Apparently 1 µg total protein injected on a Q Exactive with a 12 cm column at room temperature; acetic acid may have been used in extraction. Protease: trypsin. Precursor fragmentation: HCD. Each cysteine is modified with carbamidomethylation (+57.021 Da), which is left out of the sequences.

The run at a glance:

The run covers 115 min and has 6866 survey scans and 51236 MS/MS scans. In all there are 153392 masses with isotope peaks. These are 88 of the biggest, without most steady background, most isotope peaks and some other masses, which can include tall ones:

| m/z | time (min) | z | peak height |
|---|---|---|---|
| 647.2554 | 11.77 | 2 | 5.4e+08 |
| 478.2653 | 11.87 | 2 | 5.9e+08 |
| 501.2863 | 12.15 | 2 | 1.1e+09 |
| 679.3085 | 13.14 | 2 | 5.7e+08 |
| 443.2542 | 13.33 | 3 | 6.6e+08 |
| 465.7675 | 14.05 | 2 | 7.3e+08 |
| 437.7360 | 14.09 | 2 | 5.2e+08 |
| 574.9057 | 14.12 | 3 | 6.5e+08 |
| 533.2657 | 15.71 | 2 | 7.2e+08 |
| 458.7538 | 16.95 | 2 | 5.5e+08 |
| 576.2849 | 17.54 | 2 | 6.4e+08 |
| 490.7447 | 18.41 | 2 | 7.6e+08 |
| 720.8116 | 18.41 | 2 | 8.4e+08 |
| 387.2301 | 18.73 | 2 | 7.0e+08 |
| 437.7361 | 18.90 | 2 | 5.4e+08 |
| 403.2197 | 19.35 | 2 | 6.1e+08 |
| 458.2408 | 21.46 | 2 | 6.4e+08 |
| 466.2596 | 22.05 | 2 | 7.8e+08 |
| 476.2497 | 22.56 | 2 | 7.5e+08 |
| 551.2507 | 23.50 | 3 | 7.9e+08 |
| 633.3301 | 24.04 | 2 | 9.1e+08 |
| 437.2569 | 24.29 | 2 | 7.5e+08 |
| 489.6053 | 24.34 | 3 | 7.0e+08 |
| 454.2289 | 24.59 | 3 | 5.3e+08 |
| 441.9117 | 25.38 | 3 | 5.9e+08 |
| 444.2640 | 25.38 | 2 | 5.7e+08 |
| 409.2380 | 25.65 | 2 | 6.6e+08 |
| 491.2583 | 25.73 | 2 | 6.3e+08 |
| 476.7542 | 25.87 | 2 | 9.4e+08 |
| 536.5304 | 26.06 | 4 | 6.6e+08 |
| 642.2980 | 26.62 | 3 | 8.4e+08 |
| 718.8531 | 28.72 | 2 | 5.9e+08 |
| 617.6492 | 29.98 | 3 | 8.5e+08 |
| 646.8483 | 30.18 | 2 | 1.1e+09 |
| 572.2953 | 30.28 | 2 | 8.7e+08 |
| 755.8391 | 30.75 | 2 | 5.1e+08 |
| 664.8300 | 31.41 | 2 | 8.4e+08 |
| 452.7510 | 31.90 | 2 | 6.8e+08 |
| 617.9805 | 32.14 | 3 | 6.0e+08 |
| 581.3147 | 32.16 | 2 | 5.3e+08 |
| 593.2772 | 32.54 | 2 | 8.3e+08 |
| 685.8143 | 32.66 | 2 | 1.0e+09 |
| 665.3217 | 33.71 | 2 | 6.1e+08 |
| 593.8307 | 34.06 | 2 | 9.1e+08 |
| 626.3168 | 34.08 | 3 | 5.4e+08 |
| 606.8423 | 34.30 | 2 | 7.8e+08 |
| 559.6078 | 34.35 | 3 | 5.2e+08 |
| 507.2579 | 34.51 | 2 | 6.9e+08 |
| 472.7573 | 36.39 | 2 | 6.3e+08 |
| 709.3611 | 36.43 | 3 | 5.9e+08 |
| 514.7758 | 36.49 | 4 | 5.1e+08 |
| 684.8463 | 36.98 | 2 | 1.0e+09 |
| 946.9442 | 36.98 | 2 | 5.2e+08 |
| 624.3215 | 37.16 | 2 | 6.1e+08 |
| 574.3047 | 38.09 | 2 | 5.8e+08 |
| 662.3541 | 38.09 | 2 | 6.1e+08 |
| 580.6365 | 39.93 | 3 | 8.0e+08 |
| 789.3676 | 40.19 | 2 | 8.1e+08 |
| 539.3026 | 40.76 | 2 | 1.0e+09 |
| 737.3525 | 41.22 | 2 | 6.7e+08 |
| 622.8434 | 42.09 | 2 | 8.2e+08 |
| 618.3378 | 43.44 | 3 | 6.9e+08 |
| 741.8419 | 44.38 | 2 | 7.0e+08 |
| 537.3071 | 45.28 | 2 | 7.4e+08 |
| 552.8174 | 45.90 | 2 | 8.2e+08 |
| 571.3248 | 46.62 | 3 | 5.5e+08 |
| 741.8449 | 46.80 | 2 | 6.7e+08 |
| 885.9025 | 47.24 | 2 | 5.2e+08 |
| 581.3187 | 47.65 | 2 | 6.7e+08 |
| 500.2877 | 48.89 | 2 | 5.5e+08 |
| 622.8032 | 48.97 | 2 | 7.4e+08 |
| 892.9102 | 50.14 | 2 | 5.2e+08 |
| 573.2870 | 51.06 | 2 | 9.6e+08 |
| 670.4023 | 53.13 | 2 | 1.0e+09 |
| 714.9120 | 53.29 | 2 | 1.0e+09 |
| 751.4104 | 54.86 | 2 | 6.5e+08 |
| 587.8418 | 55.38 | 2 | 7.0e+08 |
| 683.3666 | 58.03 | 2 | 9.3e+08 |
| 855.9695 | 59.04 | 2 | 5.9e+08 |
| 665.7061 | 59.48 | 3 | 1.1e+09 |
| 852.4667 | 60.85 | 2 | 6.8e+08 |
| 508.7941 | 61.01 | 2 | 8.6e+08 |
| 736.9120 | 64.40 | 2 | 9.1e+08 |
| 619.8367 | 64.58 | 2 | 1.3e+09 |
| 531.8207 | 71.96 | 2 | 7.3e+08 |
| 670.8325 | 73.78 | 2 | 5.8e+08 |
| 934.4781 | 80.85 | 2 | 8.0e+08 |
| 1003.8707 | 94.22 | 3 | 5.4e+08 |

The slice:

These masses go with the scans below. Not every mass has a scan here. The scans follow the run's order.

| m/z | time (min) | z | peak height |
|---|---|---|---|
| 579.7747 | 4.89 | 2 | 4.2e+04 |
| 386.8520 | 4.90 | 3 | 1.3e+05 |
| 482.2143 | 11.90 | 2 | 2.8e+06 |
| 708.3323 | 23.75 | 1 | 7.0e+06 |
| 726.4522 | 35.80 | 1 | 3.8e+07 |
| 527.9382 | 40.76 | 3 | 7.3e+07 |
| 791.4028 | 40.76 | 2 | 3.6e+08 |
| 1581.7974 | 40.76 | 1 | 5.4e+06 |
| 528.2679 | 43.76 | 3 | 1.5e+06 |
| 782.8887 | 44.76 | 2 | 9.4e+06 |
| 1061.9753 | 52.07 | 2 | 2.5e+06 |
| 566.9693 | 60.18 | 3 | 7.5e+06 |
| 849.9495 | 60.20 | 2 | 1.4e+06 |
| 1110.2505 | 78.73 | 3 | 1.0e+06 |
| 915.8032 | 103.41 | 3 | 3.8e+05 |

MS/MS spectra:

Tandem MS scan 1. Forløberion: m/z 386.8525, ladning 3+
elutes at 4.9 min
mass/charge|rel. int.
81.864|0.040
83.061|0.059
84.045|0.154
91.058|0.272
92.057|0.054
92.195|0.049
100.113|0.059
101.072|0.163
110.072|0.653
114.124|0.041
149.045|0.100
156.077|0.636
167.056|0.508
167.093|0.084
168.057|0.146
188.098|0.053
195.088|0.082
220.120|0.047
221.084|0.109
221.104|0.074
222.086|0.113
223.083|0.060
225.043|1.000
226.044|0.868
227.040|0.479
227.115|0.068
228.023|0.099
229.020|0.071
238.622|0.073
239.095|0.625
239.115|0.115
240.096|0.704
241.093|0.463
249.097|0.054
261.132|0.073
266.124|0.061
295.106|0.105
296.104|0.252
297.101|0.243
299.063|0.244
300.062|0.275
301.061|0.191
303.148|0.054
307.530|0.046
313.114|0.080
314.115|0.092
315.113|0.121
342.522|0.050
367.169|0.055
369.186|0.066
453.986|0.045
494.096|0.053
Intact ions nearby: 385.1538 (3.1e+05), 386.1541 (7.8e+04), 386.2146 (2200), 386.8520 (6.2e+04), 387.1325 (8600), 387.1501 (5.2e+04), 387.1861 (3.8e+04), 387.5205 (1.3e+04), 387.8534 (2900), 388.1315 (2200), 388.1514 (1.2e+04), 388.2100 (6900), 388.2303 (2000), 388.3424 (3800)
Interpreted peaks: imm Q-NH3 84.045, imm Q 101.072, imm H 110.072, y1 156.077, b2-H2O 221.104, y2 227.115, b2 239.115, b3 367.169, y4 369.186
Possible sequences: {"THQHQGTAAAH": "almost certain"}

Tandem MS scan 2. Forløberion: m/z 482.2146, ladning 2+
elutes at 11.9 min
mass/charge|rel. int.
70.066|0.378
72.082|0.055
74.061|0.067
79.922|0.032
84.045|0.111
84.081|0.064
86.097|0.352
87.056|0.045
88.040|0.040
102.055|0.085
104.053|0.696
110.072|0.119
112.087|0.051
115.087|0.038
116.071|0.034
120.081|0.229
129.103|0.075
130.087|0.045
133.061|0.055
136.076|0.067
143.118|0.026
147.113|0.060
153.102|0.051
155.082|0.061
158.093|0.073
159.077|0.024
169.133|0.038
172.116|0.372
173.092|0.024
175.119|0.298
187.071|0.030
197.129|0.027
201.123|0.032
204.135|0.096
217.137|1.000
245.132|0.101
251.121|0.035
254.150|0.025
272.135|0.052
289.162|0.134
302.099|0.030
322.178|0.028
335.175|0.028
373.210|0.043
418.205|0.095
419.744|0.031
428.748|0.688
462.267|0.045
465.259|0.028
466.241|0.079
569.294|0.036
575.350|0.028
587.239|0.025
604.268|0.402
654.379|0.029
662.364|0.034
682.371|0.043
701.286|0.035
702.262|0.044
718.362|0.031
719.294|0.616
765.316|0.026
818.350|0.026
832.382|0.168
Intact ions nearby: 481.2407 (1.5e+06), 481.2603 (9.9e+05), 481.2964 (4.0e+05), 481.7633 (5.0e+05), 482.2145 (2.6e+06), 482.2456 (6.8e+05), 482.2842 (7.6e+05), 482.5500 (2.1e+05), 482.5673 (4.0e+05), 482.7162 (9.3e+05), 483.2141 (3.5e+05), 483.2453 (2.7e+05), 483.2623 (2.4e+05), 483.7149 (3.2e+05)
Interpreted peaks: imm E-H2O 84.045, imm L/I 86.097, imm N 87.056, imm D 88.040, imm E 102.055, imm M 104.053, imm R-NH3 112.087, y1-NH3 158.093, int GE-CO 159.077, y1 175.119, int GE 187.071, a2 217.137, b2 245.132, y2-NH3 272.135, y2 289.162, int DGE 302.099, y3 418.205, y5-NH3 587.239, y5 604.268, y6-H2O 701.286, y6-NH3 702.262, y6 719.294, y7 832.382
Possible sequences: {"MLDGEENR": "almost certain"}

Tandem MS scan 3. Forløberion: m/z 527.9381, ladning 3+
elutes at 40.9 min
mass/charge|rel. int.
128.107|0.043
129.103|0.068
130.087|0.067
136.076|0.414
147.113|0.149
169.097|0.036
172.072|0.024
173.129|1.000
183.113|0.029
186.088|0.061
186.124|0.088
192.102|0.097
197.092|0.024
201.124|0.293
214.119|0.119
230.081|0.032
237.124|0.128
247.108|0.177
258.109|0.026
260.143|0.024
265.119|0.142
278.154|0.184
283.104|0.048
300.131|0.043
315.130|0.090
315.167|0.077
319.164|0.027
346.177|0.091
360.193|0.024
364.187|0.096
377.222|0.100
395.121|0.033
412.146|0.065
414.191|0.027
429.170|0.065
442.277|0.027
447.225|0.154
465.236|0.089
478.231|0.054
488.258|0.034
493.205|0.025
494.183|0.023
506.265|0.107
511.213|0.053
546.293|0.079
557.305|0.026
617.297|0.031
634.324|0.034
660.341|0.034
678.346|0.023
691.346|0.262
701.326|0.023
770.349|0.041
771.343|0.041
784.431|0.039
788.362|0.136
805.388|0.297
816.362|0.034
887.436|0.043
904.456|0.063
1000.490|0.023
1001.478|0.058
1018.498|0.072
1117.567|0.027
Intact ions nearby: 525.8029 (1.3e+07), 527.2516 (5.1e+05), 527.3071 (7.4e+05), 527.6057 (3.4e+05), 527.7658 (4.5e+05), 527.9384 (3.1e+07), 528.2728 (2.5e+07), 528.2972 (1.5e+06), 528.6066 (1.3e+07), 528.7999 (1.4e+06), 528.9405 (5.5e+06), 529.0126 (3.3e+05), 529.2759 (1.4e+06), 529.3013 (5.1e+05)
Interpreted peaks: y1-H2O 129.103, y1-NH3 130.087, imm Y 136.076, y1 147.113, int NG 172.072, a2 173.129, b2-H2O 183.113, int GQ 186.088, int VN-CO 186.124, b2 201.124, int VN 214.119, int YT-CO 237.124, int YT-H2O 247.108, int QE 258.109, y2-H2O 260.143, int YT 265.119, y2 278.154, int NGQ 300.131, int GQE 315.130, int TVN 315.167, y6++ 346.177, y3-NH3 360.193, b3 364.187, y3 377.222, b4-H2O 447.225, b4 465.236, int YTVN 478.231, y4-H2O 488.258, y4 506.265, b5-H2O 546.293, y5-NH3 617.297, y5 634.324, b6-H2O 660.341, b6 678.346, y6 691.346, y7-NH3 788.362, y7 805.388, y8-NH3 887.436, y8 904.456, y9-H2O 1000.490, y9-NH3 1001.478, y9 1018.498, y10 1117.567
Possible sequences: {"SLYTVNVNGQEVMK": "almost certain"}

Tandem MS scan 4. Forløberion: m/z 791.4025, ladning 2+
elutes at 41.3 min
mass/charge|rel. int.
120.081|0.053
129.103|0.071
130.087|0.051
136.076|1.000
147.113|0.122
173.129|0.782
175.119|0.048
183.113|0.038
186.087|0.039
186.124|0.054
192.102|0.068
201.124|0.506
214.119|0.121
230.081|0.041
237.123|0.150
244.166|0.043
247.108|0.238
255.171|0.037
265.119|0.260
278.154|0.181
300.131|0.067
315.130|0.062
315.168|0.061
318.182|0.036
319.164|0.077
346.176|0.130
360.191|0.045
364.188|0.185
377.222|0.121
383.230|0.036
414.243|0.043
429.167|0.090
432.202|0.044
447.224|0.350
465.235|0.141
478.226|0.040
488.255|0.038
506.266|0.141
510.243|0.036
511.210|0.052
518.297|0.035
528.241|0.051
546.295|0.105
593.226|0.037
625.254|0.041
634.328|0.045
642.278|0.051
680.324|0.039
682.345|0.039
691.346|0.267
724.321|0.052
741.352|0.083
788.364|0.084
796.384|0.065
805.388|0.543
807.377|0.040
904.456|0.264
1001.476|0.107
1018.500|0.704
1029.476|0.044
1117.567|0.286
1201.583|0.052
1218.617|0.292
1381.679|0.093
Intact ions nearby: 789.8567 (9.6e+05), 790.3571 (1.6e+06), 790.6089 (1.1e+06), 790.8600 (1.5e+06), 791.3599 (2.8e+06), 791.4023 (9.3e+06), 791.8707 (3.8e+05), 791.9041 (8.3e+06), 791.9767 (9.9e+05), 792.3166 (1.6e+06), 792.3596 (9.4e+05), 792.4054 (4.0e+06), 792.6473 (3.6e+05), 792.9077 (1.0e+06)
The same neutral mass as scan 3, at another charge and at about the same time. Shared peaks include scan 3's y3, y4, y5, y6, y7, y8, y9 and y10.
Interpreted peaks: y1-H2O 129.103, y1-NH3 130.087, imm Y 136.076, y1 147.113, a2 173.129, b2-H2O 183.113, int GQ 186.087, int VN-CO 186.124, b2 201.124, int VN 214.119, int YT-CO 237.123, int YT-H2O 247.108, int YT 265.119, y2 278.154, int NGQ 300.131, int GQE 315.130, int TVN 315.168, b3-H2O 346.176, b3 364.188, y3 377.222, b4-H2O 447.224, b4 465.235, y4-H2O 488.255, y4 506.266, b5-H2O 546.295, y5 634.328, y12-H2O++ 682.345, y6 691.346, y7-NH3 788.364, y7 805.388, y8 904.456, y9-NH3 1001.476, y9 1018.500, y10 1117.567, y11-NH3 1201.583, y11 1218.617, y12 1381.679
Possible sequences: {"SLYTVNVNGQEVMK": "almost certain"}

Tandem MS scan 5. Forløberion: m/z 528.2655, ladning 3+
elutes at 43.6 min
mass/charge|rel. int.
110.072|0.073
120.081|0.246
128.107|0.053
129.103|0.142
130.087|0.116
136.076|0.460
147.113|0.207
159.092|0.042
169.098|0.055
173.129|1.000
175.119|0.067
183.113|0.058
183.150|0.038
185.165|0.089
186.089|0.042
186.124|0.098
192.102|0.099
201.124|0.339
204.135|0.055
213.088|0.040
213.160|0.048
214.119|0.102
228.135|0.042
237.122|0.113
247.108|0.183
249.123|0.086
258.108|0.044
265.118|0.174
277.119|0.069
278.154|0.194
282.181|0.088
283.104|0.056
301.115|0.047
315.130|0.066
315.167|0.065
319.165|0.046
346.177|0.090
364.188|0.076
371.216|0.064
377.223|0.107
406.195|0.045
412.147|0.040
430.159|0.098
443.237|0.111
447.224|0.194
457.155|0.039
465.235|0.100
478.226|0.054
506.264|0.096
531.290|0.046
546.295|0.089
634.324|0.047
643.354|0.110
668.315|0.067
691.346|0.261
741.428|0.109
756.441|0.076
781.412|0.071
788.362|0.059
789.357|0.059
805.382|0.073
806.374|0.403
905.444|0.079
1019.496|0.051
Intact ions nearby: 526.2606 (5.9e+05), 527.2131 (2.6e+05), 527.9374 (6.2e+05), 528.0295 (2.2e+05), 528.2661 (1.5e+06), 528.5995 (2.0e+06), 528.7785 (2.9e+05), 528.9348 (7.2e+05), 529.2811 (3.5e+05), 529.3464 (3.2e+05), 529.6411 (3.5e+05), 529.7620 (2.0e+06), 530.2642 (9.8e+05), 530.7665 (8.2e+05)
Relative to scan 3, the neutral mass is about 0.98 Da heavier. Recurring here: that scan's b4, y1, y2, y3, y4, y5, y6 and y6++. Shifted by that mass: scan 3's y7 to 806.374, y8 to 905.444.
Interpreted peaks: y1-H2O 129.103, y1-NH3 130.087, imm Y 136.076, y1 147.113, a2 173.129, b2-H2O 183.113, int GQ 186.089, int VN-CO 186.124, b2 201.124, int VN 214.119, int YT-CO 237.122, int YT-H2O 247.108, int QE 258.108, int YT 265.118, y2 278.154, int N(deam)GQ 301.115, int GQE 315.130, int TVN 315.167, y6++ 346.177, b3 364.188, y3 377.223, int N(deam)GQE 430.159, b4-H2O 447.224, b4 465.235, y4 506.264, b5-H2O 546.295, y5 634.324, y6 691.346, y7-H2O 788.362, y7 806.374, y8 905.444
Possible sequences: {"SLYTVNVN(deam)GQEVMK": "almost certain"}

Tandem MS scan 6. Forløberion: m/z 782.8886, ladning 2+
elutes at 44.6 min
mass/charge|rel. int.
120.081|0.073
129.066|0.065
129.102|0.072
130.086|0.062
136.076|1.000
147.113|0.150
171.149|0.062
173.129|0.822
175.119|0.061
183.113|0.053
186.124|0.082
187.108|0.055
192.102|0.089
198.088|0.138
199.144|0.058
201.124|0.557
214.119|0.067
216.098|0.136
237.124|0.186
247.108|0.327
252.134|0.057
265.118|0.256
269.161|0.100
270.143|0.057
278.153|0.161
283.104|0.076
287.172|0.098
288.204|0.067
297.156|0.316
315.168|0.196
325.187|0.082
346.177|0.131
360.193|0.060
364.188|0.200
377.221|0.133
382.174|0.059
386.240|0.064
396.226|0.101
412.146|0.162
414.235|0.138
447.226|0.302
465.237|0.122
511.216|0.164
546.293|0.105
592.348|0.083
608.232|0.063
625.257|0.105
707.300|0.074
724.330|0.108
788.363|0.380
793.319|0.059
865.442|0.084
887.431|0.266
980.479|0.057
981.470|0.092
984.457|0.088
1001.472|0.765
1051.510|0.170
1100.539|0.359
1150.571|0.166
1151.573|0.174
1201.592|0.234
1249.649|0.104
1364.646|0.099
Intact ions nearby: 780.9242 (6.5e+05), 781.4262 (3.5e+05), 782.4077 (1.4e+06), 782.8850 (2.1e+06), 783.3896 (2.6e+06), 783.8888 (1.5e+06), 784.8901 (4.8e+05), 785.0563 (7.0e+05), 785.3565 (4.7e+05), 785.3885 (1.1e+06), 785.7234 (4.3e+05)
Compared with scan 4, this peptide measures about 17.03 Da lighter. Recurring here: scan 4's b2, b3, b4, y1, y2 and y3. Shifted by that mass: scan 4's y7 to 788.363, y8 to 887.431, y9 to 1001.472, y10 to 1100.539, y11 to 1201.592.
Interpreted peaks: y1-H2O 129.102, y1-NH3 130.086, imm Y 136.076, y1 147.113, a2 173.129, b2-H2O 183.113, int VN-CO 186.124, b2 201.124, int VN 214.119, int YT-CO 237.124, int YT-H2O 247.108, int YT 265.118, y2 278.153, int NGQ(-nh3) 283.104, int TVN-H2O 297.156, int TVN 315.168, b3-H2O 346.177, y3-NH3 360.193, b3 364.188, y3 377.221, int VNGQ(-nh3) 382.174, int NGQ(-nh3)E 412.146, int TVNV 414.235, b4-H2O 447.226, b4 465.237, b5-H2O 546.293, y7 788.363, y8 887.431, y9-NH3 984.457, y9 1001.472, y10 1100.539, y11 1201.592, y12 1364.646
Possible sequences: {"SLYTVNVNGQ(-nh3)EVMK": "about even", "SLYTVNVN(-nh3)GQEVMK": "less likely"}
The doubt is over which residue is modified.

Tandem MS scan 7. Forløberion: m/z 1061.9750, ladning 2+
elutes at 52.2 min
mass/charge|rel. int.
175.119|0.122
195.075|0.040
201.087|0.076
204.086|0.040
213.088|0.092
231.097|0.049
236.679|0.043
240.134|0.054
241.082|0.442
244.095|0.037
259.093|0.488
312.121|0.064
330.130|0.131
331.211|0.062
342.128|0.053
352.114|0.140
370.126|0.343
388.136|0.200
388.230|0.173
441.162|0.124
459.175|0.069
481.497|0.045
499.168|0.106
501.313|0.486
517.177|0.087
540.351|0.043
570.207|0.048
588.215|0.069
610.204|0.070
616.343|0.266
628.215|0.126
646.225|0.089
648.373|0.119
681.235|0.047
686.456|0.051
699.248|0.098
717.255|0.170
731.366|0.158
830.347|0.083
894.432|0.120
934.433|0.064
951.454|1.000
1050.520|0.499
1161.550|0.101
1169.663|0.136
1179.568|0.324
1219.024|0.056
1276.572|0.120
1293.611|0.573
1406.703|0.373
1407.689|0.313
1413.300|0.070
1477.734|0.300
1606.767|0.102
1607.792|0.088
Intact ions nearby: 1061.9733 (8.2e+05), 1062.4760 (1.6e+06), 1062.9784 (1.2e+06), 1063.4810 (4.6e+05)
Interpreted peaks: y1 175.119, int EA 201.087, a2 231.097, b2-H2O 241.082, int NE 244.095, b2 259.093, int EEA-H2O 312.121, int EEA 330.130, y3 331.211, b3-H2O 370.126, b3 388.136, y4 388.230, int EEEA 459.175, b4-H2O 499.168, y5 501.313, b4 517.177, y6 616.343, b5-H2O 628.215, b5 646.225, b6-H2O 699.248, b6 717.255, y7 731.366, b7 830.347, y8 894.432, y9-NH3 934.433, y9 951.454, y10 1050.520, y11-H2O 1161.550, y11 1179.568, y12-NH3 1276.572, y12 1293.611, y13 1406.703, y14 1477.734, y15 1606.767
Possible sequences: {"EEEEEALNEVGYDDLGGVR": "almost certain"}

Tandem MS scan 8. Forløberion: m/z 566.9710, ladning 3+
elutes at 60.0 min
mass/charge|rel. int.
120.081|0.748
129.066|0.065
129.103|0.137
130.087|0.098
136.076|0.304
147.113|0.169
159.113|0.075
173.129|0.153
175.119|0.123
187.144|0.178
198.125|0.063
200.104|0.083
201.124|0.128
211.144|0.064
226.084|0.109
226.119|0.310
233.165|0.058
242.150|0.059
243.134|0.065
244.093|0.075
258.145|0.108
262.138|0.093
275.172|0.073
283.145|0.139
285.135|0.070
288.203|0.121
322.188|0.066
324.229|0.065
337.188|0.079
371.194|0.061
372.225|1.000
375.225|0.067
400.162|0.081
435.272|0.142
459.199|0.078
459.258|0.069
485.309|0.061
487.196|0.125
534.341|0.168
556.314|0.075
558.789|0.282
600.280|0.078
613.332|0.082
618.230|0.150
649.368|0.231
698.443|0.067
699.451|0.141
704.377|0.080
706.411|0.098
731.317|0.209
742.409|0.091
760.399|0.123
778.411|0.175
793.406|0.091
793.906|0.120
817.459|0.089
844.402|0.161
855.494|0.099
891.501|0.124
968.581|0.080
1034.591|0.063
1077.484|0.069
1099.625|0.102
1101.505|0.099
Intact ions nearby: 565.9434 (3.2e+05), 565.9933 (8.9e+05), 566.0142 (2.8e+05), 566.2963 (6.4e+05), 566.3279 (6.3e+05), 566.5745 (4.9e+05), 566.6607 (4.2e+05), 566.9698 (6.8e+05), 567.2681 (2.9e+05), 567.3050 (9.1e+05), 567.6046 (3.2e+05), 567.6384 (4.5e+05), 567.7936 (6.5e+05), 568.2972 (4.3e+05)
Interpreted peaks: imm F 120.081, y1-H2O 129.103, y1-NH3 130.087, y1 147.113, a2 173.129, b2 201.124, y2-NH3 258.145, y2 275.172, int LEQ 371.194, y3 372.225, int DFH 400.162, y4 485.309, int SDFH 487.196, b5 600.280, b6 731.317, y6 742.409, y13++ 793.406, y13++ isotope 793.906, b7 844.402, y7 855.494, y8 968.581, y9 1099.625
Possible sequences: {"LSDFHMLLEQIPQK": "almost certain"}

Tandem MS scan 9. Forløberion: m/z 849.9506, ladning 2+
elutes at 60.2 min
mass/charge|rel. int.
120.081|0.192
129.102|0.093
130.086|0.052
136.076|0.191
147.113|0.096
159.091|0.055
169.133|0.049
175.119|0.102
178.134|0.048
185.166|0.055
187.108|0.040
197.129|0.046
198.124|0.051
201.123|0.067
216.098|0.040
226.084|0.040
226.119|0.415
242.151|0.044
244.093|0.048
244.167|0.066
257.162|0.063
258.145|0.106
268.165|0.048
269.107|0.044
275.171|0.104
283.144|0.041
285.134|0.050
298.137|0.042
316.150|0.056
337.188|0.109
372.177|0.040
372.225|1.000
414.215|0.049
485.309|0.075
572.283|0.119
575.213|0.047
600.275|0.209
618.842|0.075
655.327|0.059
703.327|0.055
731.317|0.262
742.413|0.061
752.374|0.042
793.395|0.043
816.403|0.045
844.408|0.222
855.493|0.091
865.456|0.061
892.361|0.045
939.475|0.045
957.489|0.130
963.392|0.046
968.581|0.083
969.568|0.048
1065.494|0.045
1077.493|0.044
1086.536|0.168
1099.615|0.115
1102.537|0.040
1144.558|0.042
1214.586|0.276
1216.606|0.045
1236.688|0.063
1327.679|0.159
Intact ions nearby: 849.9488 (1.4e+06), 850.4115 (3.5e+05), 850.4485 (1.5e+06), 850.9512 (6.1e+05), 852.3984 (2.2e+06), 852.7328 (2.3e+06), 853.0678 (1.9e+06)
Same neutral mass as scan 8, in a different charge state and at about the same time. Recurring here: that scan's y2, y3, y4, y6, y7, y8, y9 and y13++.
Interpreted peaks: imm F 120.081, y1-H2O 129.102, y1-NH3 130.086, y1 147.113, int PQ-CO 198.124, b2 201.123, int PQ 226.119, int QI 242.151, y2-H2O 257.162, y2-NH3 258.145, int HM 269.107, y2 275.171, int FH 285.134, b3-H2O 298.137, b3 316.150, y3 372.225, y4 485.309, a5 572.283, b5 600.275, y10++ 618.842, b11-H2O++ 655.327, a6 703.327, b6 731.317, y6 742.413, y13++ 793.395, a7 816.403, b7 844.408, y7 855.493, b8-H2O 939.475, b8 957.489, y8 968.581, b9 1086.536, y9 1099.615, b10 1214.586, y10 1236.688, b11 1327.679
Possible sequences: {"LSDFHMLLEQIPQK": "almost certain"}

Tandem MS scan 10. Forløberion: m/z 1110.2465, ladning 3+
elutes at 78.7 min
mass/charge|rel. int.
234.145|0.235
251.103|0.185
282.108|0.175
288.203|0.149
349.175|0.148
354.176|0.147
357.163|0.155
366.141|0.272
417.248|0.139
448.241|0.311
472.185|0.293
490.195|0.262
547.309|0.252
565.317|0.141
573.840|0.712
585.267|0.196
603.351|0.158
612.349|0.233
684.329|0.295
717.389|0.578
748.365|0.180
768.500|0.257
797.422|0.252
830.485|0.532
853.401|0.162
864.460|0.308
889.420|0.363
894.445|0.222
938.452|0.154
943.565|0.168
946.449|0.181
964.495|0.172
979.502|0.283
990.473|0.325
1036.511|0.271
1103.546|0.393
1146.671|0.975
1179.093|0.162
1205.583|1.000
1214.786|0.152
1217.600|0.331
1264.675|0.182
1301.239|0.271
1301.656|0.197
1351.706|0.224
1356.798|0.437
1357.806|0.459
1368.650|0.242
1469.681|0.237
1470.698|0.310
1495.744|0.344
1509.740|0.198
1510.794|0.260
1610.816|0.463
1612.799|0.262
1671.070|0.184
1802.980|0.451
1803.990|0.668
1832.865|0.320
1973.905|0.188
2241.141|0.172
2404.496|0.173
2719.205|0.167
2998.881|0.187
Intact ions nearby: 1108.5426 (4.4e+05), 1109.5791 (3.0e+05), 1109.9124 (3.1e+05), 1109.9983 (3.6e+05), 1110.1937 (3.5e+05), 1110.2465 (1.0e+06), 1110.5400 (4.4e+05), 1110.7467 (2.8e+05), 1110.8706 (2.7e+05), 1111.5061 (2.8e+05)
Interpreted peaks: b2 251.103, y10-NH3++ 565.317, y10++ 573.840, y5 612.349, y10 1146.671, y12 1356.798, y12 isotope 1357.806, y16 1802.980, y16 isotope 1803.990
Possible sequences: {"SYTSSTTPMQDLVLPDSFPLPPLQVHLSQK as its M+2 isotope": "about even"}

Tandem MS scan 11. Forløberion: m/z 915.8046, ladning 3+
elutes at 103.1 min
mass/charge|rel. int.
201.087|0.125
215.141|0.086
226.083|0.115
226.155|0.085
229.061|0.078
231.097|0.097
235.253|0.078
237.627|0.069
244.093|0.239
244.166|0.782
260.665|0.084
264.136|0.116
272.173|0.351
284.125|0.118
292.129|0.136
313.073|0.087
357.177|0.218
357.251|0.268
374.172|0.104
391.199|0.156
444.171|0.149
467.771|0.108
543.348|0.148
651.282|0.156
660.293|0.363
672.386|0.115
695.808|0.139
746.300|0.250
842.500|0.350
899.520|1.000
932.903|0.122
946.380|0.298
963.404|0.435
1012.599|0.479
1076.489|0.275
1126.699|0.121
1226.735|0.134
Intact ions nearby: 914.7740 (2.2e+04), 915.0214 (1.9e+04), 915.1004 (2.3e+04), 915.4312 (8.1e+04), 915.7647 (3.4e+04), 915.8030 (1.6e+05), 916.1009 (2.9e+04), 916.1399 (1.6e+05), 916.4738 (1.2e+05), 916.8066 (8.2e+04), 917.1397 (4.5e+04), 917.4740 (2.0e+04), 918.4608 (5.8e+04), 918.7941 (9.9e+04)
Interpreted peaks: int EA 201.087, int TL 215.141, int EN-H2O 226.083, y2-H2O 226.155, int ET 231.097, int EN 244.093, y2 244.166, a2 264.136, b2 292.129, int LNE 357.177, y3 357.251, b3-NH3 374.172, b3 391.199, int NEEA 444.171, y5 543.348, y6 672.386, b6-NH3 746.300, y8 842.500, y9 899.520, b8-NH3 946.380, b8 963.404, y10 1012.599, b9 1076.489, y12 1226.735
Possible sequences: {"QYVENEEALNEAETLLGGLESVLPK": "almost certain"}

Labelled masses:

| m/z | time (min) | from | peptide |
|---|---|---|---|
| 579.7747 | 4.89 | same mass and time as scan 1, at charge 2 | THQHQGTAAAH |
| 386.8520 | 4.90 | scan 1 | THQHQGTAAAH |
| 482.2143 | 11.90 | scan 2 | MLDGEENR |
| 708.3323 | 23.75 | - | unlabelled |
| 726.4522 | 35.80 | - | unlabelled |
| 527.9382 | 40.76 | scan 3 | SLYTVNVNGQEVMK |
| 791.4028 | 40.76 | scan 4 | SLYTVNVNGQEVMK |
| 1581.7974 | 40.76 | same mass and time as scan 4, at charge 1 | SLYTVNVNGQEVMK |
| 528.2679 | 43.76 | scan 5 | SLYTVNVN(deam)GQEVMK |
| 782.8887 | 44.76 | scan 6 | SLYTVNVNGQ(-nh3)EVMK (uncertain) |
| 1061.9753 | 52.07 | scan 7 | EEEEEALNEVGYDDLGGVR |
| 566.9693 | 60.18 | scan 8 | LSDFHMLLEQIPQK |
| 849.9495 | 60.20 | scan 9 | LSDFHMLLEQIPQK |
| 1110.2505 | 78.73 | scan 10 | SYTSSTTPMQDLVLPDSFPLPPLQVHLSQK as its M+2 isotope (uncertain) |
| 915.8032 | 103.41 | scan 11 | QYVENEEALNEAETLLGGLESVLPK |